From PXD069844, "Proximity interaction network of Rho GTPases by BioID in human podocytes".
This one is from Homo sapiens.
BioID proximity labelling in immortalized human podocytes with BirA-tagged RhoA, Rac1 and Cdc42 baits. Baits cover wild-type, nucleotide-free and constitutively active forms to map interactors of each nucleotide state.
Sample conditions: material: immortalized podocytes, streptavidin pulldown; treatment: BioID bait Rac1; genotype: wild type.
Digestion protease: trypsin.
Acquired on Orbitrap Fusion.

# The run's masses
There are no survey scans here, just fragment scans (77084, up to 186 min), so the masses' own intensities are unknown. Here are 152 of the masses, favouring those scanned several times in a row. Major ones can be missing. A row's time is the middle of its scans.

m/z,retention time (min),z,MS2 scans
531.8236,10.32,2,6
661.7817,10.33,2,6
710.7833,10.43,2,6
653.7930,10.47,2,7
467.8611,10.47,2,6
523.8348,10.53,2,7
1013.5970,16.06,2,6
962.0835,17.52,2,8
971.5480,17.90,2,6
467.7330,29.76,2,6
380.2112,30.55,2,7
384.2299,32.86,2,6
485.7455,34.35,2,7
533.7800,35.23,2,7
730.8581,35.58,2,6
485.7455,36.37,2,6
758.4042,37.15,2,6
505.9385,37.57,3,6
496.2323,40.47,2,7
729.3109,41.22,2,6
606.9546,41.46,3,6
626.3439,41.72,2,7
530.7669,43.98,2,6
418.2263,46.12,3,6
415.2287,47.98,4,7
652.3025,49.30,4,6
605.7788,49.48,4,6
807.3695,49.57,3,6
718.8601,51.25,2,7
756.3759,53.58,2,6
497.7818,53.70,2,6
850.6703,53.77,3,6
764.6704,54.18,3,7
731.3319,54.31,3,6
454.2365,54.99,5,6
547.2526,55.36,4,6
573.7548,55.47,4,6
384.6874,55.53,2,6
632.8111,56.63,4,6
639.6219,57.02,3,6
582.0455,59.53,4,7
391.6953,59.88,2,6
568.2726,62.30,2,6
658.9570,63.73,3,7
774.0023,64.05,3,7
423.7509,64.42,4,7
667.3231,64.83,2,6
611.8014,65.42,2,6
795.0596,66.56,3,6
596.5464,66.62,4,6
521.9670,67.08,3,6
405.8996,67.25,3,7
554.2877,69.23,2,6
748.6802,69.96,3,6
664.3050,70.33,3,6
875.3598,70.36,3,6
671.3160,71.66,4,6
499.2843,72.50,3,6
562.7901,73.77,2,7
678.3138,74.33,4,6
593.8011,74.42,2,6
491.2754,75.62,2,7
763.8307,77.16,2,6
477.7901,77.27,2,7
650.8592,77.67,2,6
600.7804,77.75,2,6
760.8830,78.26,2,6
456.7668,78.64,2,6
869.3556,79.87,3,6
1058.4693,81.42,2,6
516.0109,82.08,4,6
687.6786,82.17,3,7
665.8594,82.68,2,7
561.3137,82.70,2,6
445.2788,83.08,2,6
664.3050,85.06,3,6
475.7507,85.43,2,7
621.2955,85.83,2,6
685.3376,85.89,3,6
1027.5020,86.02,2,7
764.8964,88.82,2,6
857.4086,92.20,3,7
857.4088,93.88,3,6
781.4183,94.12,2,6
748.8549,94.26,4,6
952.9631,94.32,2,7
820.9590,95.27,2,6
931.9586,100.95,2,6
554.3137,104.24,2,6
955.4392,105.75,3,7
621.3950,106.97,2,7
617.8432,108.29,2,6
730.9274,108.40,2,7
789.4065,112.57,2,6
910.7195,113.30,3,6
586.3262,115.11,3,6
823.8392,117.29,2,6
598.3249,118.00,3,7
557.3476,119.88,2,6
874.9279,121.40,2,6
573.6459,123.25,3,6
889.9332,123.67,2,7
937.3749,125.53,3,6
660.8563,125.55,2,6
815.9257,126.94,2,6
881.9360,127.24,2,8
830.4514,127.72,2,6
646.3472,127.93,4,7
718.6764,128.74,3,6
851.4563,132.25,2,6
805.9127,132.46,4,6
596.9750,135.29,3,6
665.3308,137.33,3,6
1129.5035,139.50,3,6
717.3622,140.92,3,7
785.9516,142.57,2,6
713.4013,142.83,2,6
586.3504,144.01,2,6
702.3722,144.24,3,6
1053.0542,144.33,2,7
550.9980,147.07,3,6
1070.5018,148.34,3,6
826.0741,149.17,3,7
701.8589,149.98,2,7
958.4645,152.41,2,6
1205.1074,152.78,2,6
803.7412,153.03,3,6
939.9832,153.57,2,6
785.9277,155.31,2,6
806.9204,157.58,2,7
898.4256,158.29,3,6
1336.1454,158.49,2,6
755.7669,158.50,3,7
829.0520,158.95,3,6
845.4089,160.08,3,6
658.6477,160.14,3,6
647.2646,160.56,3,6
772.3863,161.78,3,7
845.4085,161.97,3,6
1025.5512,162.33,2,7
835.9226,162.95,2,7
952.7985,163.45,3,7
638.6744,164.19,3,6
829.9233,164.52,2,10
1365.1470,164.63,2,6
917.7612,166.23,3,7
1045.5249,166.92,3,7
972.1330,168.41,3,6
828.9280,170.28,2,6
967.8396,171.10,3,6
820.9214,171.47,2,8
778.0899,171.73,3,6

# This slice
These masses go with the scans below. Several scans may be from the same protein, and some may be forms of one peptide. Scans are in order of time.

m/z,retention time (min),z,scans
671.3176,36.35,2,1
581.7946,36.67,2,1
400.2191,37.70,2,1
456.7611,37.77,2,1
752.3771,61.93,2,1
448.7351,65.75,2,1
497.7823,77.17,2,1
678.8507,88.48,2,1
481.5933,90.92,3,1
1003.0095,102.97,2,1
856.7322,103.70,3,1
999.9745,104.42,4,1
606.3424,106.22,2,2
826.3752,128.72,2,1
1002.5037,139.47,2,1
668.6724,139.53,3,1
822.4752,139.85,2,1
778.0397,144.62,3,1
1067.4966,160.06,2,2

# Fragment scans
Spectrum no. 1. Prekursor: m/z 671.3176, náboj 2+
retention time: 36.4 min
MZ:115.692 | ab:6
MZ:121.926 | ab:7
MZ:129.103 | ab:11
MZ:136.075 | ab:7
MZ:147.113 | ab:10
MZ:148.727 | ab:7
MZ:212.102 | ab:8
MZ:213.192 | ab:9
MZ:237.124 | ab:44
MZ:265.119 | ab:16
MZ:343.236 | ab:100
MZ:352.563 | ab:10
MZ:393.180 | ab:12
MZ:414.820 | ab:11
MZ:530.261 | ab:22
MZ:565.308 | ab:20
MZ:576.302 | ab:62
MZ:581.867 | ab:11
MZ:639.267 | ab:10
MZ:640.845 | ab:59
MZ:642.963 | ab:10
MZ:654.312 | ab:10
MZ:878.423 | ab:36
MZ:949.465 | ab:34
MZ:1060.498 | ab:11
What it could be:
1. TYQASSQPGSTSK: probable
Fragment matches: 576.30 y_6, 237.12 a_2, 878.42 y_9, 949.47 y_10, 530.26 y_11-18^2, 265.12 b_2, 393.18 b_3, 129.10 y_1-18, 1060.50 y_11-17, 147.11 y_1, 136.08 imm. Y

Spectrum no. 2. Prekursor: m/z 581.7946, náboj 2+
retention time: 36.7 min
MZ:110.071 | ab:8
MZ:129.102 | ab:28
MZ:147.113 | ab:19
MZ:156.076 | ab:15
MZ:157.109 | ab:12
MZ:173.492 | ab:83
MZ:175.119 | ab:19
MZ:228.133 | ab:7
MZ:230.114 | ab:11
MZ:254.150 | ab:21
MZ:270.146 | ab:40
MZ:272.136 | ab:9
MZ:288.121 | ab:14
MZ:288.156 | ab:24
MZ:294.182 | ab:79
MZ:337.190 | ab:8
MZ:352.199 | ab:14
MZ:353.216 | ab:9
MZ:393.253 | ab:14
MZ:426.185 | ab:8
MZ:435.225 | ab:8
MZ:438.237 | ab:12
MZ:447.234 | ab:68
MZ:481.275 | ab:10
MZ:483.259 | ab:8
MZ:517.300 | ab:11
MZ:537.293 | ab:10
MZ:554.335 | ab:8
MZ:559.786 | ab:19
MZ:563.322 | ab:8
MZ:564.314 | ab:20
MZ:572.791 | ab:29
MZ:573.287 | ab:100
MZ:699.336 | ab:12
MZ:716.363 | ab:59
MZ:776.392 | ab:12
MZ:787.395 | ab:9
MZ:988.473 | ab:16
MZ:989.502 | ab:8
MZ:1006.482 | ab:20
What it could be:
1. RTELTDASGGR: secure
Fragment matches: 573.29 parent-17^2, 447.23 y_5, 716.36 b_6, 572.79 parent-18^2, 1006.48 y_10, 175.12 y_1, 988.47 b_10, 288.12 int. TDA, 699.34 b_6-17, 776.39 y_8, 157.11 y_1-18, 787.40 b_7, 272.14 y_3-17, 483.26 b_4-17

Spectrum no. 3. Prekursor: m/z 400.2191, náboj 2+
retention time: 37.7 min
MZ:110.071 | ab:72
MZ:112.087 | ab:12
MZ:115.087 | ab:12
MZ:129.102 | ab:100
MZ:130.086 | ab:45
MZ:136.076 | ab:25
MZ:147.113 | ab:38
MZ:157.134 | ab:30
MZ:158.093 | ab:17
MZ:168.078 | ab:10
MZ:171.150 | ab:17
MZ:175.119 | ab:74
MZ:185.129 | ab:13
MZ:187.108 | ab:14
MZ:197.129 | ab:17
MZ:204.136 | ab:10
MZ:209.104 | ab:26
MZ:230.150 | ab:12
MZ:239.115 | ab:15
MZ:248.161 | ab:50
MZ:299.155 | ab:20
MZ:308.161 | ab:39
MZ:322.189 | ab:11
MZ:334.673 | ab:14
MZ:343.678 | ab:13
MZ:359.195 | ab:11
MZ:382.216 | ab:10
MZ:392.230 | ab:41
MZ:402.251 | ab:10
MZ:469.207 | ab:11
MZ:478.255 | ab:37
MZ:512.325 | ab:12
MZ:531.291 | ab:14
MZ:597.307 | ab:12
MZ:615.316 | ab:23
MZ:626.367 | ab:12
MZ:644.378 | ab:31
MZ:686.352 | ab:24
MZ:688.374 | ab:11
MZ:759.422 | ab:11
What it could be:
1. IAHTETK: secure
Fragment matches: 129.10 y_1-18, 110.07 imm. H, 248.16 y_2, 130.09 y_1-17, 308.16 y_5^2, 147.11 y_1, 478.26 y_4, 157.13 a_2, 209.10 int. AH, 686.35 y_6, 615.32 y_5, 299.16 y_5-18^2, 239.12 int. HT, 334.67 y_6-18^2, 343.68 y_6^2, 185.13 b_2, 597.31 y_5-18, 230.15 y_2-18, 322.19 b_3, 469.21 int. HTET, 359.20 y_3-18

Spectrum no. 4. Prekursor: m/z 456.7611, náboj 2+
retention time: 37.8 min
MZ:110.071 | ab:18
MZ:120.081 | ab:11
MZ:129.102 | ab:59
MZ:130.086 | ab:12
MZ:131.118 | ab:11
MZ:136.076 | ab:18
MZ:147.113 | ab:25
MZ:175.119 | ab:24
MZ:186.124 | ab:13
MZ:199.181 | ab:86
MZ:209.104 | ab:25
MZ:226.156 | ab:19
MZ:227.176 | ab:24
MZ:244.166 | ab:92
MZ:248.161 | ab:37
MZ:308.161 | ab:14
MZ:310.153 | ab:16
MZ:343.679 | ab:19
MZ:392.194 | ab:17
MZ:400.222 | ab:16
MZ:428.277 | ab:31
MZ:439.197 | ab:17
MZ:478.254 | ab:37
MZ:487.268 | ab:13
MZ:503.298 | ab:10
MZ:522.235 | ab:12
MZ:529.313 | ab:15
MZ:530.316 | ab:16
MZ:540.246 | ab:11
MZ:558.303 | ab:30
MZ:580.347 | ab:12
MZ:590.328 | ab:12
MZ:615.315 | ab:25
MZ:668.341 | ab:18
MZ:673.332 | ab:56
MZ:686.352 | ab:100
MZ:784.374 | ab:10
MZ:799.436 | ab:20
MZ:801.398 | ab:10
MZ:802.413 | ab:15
Relative to scan 3, the neutral mass is about 113.08 Da heavier. Shared peaks include that scan's y_1, y_2, y_4, y_5, y_5^2, y_6 and y_6^2.
What it could be:
1. IIAHTETK: secure
Fragment matches: 686.35 y_6, 199.18 a_2, 129.10 y_1-18, 248.16 y_2, 478.25 y_4, 147.11 y_1, 209.10 int. AH, 615.32 y_5, 227.18 b_2, 799.44 y_7, 343.68 y_6^2, 668.34 y_6-18, 110.07 imm. H, 439.20 int. AHTE, 400.22 y_7^2, 310.15 int. AHT, 308.16 y_5^2, 130.09 y_1-17

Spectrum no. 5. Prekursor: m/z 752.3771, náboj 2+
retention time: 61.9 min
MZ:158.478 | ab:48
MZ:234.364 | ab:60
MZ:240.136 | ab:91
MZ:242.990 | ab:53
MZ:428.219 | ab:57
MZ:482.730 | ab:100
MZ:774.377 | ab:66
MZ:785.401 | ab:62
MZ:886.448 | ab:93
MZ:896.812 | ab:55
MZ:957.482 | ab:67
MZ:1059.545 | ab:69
What it could be:
1. GTVTSTATC(+58.01)VQLHK: uncertain
Fragment matches: 886.45 y_7, 240.14 b_3-18, 957.48 y_8, 785.40 y_6, 428.22 b_5-18

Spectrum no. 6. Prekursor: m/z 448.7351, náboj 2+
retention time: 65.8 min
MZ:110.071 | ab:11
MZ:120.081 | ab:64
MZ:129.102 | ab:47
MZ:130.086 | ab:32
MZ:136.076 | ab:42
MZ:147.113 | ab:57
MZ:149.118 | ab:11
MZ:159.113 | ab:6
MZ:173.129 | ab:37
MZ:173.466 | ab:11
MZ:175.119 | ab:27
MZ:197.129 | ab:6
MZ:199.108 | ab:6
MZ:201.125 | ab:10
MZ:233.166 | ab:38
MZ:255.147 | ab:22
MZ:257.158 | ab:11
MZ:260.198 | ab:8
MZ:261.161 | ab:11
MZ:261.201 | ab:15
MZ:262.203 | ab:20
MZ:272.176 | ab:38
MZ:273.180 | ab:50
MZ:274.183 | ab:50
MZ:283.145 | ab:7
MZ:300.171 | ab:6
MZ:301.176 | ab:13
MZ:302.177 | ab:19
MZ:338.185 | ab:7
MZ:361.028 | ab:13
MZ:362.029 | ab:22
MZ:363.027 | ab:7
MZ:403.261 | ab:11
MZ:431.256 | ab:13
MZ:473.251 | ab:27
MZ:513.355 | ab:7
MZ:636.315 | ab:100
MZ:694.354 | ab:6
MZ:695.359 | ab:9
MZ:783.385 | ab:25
What it could be:
1. LFYSNPR: secure
Fragment matches: 636.32 y_5, 120.08 imm. F, 136.08 imm. Y, 272.18 y_2, 233.17 a_2, 175.12 y_1, 473.25 y_4, 783.39 y_6, 255.15 y_2-17, 261.16 b_2

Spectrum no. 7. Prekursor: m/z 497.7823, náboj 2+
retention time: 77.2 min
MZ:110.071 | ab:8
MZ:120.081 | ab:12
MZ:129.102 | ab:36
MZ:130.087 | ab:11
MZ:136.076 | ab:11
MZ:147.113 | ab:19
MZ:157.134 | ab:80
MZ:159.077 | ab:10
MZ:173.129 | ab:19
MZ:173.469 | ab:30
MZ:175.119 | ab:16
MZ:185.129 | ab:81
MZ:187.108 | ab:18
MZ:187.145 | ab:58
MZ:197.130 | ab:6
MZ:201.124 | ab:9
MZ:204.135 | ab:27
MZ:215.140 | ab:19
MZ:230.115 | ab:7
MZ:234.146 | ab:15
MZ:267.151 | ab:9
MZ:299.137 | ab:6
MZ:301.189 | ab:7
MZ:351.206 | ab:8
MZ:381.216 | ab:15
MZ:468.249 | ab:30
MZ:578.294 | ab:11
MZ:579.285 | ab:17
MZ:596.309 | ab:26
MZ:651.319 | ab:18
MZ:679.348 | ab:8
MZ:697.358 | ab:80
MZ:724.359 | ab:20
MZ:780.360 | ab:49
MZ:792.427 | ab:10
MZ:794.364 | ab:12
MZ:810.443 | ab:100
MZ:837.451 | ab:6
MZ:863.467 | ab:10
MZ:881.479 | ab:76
What it could be:
1. IALTQSFSK: secure
Fragment matches: 810.44 y_7, 185.13 b_2, 697.36 y_6, 157.13 a_2, 881.48 y_8, 187.15 int. LT-28, 129.10 y_1-18, 468.25 y_4, 596.31 y_5, 215.14 int. LT, 147.11 y_1, 579.29 y_5-17, 381.22 y_3, 234.15 y_2, 120.08 imm. F, 578.29 y_5-18, 130.09 y_1-17, 792.43 y_7-18, 863.47 y_8-18, 679.35 y_6-18, 230.12 int. TQ, 197.13 int. LT-18

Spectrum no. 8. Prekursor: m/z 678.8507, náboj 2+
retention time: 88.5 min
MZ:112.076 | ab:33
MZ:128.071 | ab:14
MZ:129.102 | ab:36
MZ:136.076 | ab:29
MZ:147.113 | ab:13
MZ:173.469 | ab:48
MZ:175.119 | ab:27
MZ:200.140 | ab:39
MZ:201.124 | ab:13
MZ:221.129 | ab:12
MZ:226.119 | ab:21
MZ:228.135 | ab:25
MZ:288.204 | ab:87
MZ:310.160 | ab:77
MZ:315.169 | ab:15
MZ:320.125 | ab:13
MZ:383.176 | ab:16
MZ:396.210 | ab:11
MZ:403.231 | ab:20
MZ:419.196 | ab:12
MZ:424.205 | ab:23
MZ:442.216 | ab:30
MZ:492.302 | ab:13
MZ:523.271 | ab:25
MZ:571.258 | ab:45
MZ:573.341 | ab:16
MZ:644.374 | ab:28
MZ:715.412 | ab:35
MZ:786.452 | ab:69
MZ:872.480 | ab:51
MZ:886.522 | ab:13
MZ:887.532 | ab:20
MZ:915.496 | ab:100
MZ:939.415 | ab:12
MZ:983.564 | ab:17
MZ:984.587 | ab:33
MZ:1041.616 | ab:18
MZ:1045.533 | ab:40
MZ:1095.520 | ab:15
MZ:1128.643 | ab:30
What it could be:
1. SK(+226.08)EAAAAVDIR: probable
Fragment matches: 915.50 y_9, 288.20 y_2, 786.45 y_8, 571.26 b_3, 715.41 y_7, 442.22 b_2, 644.37 y_6, 175.12 y_1, 424.21 b_2-18, 403.23 y_3, 573.34 y_5, 419.20 b_7-18^2

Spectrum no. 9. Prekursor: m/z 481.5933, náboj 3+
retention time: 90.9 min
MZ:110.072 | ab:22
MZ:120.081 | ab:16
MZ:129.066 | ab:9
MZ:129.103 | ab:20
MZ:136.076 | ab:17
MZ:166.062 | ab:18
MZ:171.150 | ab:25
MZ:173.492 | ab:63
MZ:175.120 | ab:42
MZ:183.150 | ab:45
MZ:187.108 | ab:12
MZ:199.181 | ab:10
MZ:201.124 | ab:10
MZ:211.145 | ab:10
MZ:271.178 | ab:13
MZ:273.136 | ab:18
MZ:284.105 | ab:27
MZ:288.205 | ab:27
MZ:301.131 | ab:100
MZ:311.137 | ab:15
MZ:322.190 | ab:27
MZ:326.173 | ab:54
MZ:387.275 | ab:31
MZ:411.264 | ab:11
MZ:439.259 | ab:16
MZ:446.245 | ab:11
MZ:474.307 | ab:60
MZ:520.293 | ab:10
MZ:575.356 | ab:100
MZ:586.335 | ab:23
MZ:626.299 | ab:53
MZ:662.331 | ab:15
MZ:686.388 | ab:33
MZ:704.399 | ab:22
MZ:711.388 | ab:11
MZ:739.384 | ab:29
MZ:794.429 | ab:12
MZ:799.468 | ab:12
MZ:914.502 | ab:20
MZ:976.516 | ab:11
What it could be:
1. YHPIDIETSVIR: secure
Fragment matches: 575.36 y_5, 301.13 b_2, 474.31 y_4, 326.17 int. PID, 626.30 b_5, 183.15 int. PI-28, 175.12 y_1, 686.39 y_6-18, 387.28 y_3, 739.38 b_6, 288.21 y_2, 110.07 imm. H, 704.40 y_6, 914.50 y_8-18, 273.14 a_2, 136.08 imm. Y, 439.26 int. PIDI, 271.18 y_2-17, 187.11 int. SV, 799.47 y_7-18, 711.39 a_6, 211.15 int. PI

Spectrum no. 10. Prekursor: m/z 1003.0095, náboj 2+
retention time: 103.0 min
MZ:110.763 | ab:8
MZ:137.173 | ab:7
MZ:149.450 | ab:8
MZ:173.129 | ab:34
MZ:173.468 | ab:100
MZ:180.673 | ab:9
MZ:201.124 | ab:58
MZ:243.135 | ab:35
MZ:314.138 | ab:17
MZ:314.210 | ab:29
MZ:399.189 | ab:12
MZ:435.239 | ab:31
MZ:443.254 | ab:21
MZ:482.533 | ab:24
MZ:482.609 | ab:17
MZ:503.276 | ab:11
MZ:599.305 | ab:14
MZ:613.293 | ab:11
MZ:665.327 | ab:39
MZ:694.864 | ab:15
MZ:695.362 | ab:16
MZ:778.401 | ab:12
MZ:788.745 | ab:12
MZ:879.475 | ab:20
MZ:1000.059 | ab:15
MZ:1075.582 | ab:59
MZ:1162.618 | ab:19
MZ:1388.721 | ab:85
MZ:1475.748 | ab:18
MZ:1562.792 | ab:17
What it could be:
1. TVIESSPESPVTITEPYR: secure
Fragment matches: 1388.72 y_12, 1075.58 y_9, 201.12 b_2, 665.33 y_5, 243.14 int. IE, 173.13 a_2, 435.24 y_3, 314.21 b_3, 443.25 b_4, 879.48 y_7, 1162.62 y_10, 1475.75 y_13, 1562.79 y_14, 314.14 int. SPE, 695.36 y_12^2+i, 694.86 y_12^2, 599.31 b_6-18, 778.40 y_6

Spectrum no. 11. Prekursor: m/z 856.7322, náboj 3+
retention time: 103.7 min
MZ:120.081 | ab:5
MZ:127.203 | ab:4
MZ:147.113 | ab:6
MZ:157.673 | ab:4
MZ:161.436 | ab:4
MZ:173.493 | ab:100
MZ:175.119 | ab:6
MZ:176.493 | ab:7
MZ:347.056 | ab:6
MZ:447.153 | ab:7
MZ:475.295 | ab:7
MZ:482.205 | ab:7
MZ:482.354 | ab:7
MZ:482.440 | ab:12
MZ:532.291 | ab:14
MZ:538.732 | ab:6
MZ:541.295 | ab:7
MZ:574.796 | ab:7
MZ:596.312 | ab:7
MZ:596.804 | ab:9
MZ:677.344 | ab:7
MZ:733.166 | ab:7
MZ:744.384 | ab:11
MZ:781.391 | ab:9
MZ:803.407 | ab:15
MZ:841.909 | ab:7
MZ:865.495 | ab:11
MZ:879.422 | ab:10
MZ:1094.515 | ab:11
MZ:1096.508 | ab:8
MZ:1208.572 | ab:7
What it could be: unidentified

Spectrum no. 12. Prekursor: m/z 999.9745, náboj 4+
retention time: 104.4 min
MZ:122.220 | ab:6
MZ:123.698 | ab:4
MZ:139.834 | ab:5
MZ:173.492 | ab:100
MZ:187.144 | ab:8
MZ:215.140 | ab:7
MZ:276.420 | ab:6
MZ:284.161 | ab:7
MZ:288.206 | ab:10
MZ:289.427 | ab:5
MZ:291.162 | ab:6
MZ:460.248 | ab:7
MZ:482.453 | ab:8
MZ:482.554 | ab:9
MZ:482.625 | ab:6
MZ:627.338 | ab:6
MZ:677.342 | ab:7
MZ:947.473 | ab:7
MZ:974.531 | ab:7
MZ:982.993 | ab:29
What it could be:
1. TLSVEPSQQLDTASTEETDPETSQPEPNRPSELDLR: uncertain
Fragment matches: 982.99 y_17^2, 288.21 y_2, 187.14 a_2, 215.14 b_2, 284.16 b_3-18, 627.34 b_6

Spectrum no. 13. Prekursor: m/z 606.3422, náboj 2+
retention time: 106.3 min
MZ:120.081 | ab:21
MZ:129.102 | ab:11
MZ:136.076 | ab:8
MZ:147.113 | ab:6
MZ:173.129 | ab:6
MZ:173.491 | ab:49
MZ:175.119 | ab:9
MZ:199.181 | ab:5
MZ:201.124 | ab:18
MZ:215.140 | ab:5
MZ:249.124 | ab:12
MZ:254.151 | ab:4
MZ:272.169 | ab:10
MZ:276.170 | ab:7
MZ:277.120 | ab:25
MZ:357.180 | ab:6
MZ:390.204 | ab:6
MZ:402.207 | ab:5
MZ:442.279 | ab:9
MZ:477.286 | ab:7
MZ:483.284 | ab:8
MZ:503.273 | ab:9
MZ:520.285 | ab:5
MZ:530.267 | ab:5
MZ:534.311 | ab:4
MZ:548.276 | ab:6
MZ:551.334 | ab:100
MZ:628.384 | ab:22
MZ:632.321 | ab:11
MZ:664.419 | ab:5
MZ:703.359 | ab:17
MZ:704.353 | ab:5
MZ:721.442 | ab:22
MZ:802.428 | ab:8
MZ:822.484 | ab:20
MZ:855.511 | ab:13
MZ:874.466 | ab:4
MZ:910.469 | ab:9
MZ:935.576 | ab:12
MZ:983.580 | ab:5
What it could be:
1. DIQNLSVGLPR: secure
Fragment matches: 628.38 y_6, 201.12 a_2, 855.51 y_8, 272.17 y_2, 442.28 y_4, 175.12 y_1, 483.28 y_9-18^2, 357.18 b_3, 983.58 y_9

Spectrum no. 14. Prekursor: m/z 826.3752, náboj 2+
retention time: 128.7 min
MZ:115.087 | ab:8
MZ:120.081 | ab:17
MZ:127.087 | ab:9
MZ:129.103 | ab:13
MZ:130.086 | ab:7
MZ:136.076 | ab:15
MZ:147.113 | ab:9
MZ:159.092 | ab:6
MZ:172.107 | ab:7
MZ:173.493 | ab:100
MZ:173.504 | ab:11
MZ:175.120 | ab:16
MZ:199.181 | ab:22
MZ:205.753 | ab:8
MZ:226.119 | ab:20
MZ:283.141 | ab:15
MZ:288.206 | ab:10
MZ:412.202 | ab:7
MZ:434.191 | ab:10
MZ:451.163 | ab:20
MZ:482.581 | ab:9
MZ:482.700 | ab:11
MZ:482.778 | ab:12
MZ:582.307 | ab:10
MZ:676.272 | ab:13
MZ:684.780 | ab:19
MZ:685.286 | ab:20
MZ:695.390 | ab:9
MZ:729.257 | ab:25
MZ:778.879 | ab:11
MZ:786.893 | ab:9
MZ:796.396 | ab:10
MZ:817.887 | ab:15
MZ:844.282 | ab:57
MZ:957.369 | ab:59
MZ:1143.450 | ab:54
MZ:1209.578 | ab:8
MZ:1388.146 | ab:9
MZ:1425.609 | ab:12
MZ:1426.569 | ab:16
What it could be:
1. LLGPQWLDYDC(+58.01)DR: secure
Fragment matches: 957.37 y_7, 844.28 y_6, 1143.45 y_8, 729.26 y_5, 199.18 a_2, 451.16 y_3, 685.29 y_10^2+i, 226.12 int. PQ, 684.78 y_10^2, 175.12 y_1, 136.08 imm. Y, 283.14 int. GPQ, 676.27 y_10-17^2, 695.39 b_6, 412.20 int. PQW, 159.09 imm. W

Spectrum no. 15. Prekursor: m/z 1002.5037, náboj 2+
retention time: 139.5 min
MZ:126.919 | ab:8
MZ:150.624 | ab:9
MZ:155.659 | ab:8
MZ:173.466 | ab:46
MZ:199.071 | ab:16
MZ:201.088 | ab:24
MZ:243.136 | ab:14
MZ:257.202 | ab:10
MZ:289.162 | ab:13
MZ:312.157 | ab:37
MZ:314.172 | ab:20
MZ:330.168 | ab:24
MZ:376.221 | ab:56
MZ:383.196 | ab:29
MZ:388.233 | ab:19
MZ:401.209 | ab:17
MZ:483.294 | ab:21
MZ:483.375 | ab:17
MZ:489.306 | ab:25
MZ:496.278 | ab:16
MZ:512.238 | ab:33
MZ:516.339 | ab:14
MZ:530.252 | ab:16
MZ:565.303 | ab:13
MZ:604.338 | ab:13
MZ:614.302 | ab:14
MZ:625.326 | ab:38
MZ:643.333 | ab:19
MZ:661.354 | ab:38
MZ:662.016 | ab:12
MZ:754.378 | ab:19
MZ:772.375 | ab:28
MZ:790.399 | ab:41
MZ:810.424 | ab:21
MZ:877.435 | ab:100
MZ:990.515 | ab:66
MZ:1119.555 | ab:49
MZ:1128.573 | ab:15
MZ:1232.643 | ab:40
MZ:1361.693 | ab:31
What it could be:
1. ESLAELELELSEGDITQK: secure
Fragment matches: 877.44 y_8, 990.52 y_9, 376.22 y_3, 1119.56 y_10, 790.40 y_7, 1232.64 y_11, 625.33 b_6-18, 661.35 y_6, 312.16 b_3-18, 512.24 b_5-18, 1361.69 y_12, 383.20 b_4-18, 772.38 b_7, 489.31 y_4, 330.17 b_3, 201.09 int. AE, 314.17 int. LAE, 754.38 b_7-18, 643.33 b_6, 401.21 b_4, 199.07 b_2-18, 530.25 b_5, 243.14 int. EL, 604.34 y_5

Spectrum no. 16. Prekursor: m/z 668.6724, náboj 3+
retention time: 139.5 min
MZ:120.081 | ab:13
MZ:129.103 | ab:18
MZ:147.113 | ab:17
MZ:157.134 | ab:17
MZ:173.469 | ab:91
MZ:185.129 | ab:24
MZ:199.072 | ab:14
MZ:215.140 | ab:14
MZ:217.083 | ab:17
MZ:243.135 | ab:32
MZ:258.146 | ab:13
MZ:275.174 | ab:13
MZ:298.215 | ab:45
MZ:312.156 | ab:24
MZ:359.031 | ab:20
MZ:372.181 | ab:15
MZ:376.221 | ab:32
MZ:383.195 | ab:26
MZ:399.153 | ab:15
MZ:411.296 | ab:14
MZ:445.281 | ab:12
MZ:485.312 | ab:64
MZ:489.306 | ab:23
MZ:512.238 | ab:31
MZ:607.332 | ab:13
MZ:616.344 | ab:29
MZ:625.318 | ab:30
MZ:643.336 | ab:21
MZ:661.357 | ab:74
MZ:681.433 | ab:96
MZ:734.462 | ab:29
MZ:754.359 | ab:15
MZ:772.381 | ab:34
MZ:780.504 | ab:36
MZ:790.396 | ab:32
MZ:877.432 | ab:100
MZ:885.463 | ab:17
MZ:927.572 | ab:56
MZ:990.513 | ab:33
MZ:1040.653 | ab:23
The same neutral mass as scan 15, in a different charge state and at about the same time. Shared peaks include that scan's b_6, b_7, y_3, y_4, y_6, y_7, y_8 and y_9.
What it could be:
1. ESLAELELELSEGDITQK: secure
Fragment matches: 877.43 y_8, 661.36 y_6, 772.38 b_7, 990.51 y_9, 790.40 y_7, 376.22 y_3, 243.14 int. EL, 512.24 b_5-18, 625.32 b_6-18, 383.20 b_4-18, 185.13 int. LA, 312.16 b_3-18, 489.31 y_4, 643.34 b_6, 129.10 y_1-18, 217.08 b_2, 885.46 b_8, 147.11 y_1, 157.13 int. LA-28, 754.36 b_7-18, 372.18 int. ELE, 199.07 b_2-18, 215.14 int. IT, 275.17 y_2, 258.15 y_2-17

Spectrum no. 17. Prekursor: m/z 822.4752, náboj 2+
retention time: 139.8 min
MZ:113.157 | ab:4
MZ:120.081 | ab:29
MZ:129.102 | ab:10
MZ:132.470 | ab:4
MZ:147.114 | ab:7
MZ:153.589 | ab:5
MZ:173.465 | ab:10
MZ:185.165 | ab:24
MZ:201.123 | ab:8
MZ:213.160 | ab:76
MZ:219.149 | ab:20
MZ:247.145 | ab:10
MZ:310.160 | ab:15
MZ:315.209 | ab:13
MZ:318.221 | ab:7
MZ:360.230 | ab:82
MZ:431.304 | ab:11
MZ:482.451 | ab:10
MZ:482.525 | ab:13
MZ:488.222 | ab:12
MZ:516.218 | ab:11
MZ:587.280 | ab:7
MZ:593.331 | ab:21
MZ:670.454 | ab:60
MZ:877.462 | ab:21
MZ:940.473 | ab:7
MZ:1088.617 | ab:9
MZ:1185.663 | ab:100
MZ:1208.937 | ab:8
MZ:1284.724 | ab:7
What it could be:
1. IVFVPGC(+58.01)SIPLTIVK: probable
Fragment matches: 1185.66 y_11, 360.23 b_3, 213.16 b_2, 670.45 y_6, 120.08 imm. F, 185.17 a_2, 593.33 y_11^2, 219.15 int. VF-28, 516.22 int. PGC(+58.01)SI, 129.10 y_1-18, 247.15 int. VF, 1088.62 y_10, 201.12 int. SI, 1284.72 y_12, 147.11 y_1

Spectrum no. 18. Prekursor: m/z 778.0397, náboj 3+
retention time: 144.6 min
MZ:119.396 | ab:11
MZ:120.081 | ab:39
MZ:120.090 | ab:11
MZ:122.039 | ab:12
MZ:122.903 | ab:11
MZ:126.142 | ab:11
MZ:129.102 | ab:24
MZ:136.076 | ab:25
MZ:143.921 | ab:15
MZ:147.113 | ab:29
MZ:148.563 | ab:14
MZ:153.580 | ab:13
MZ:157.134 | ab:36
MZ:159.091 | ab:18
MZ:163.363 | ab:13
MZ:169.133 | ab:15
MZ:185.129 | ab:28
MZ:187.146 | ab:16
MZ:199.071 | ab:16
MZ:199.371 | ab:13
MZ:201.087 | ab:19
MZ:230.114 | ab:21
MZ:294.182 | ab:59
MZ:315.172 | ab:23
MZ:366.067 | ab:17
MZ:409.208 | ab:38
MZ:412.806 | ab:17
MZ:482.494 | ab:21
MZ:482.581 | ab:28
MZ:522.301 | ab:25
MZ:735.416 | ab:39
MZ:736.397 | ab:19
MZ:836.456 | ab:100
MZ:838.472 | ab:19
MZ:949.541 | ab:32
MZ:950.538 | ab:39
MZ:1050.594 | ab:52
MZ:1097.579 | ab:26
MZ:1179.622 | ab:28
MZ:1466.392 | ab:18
What it could be:
1. ALTQAC(+58.01)GYSEAETLTNVLDFK: secure
Fragment matches: 836.46 y_7, 294.18 y_2, 1050.59 y_9, 120.08 imm. F, 735.42 y_6, 409.21 y_3, 157.13 a_2, 949.54 y_8, 147.11 y_1, 185.13 b_2, 1179.62 y_10, 136.08 imm. Y, 522.30 y_4, 129.10 y_1-18, 230.11 int. TQ, 201.09 int. EA

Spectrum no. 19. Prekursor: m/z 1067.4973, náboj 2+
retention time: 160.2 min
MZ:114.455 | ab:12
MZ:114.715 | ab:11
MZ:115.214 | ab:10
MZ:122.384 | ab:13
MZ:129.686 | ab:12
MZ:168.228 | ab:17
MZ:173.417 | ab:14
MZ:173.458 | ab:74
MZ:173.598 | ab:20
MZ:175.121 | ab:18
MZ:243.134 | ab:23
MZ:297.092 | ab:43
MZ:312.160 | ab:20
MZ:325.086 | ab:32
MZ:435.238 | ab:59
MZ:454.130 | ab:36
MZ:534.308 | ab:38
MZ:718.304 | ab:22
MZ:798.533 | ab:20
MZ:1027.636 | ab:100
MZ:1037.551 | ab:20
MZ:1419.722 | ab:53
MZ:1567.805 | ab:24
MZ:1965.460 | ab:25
What it could be:
1. C(+58.01)YELC(+58.01)DTYPALLVVPYR: probable
Fragment matches: 1027.64 y_9, 435.24 y_3, 297.09 a_2, 534.31 y_4, 454.13 b_3, 325.09 b_2, 1567.81 y_13, 243.13 int. EL, 175.12 y_1

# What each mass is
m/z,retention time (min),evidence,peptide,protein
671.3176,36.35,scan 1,TYQASSQPGSTSK,CDKL5
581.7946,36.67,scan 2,RTELTDASGGR,DIP2A
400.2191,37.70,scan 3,IAHTETK,DIP2A
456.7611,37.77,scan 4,IIAHTETK,DIP2A
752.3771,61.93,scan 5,GTVTSTATC(+58.01)VQLHK (uncertain),"DIP2A, if the peptide is right"
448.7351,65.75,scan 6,LFYSNPR,CDKL5
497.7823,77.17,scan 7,IALTQSFSK,DIP2A (or a close relative)
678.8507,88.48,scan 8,SK(+226.08)EAAAAVDIR,DIP2A
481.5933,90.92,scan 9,YHPIDIETSVIR,DIP2A (or a close relative)
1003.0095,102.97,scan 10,TVIESSPESPVTITEPYR,GEMIN5
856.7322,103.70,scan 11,unlabelled,-
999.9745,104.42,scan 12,TLSVEPSQQLDTASTEETDPETSQPEPNRPSELDLR (uncertain),"GEMIN5, if the peptide is right"
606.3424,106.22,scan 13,DIQNLSVGLPR,CDKL5
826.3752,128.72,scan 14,LLGPQWLDYDC(+58.01)DR,MEAK7
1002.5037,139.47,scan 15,ESLAELELELSEGDITQK,DIP2A
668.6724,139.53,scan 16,ESLAELELELSEGDITQK,DIP2A
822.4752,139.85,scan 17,IVFVPGC(+58.01)SIPLTIVK,RARS1
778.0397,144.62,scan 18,ALTQAC(+58.01)GYSEAETLTNVLDFK,DIP2A
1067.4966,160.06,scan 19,C(+58.01)YELC(+58.01)DTYPALLVVPYR,MTM1

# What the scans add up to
- Scans 1, 6 and 13: 3 peptides of Cyclin-dependent kinase-like 5 (CDKL5, O76039). These scans cover residues 237-243, 345-355 and 383-395 of its 960 residues.
- Scans 2, 3, 4, 7, 8, 9, 15, 16 and 18: 8 peptides of Disco-interacting protein 2 homolog A (DIP2A, Q14689). These scans cover residues 19-36, 538-558, 1111-1121, 1288-1296, 1371-1378, 1438-1448 and 1469-1480 of its 1571 residues. 2 of the peptides could also come from a close relative. Scan 5 may belong here too.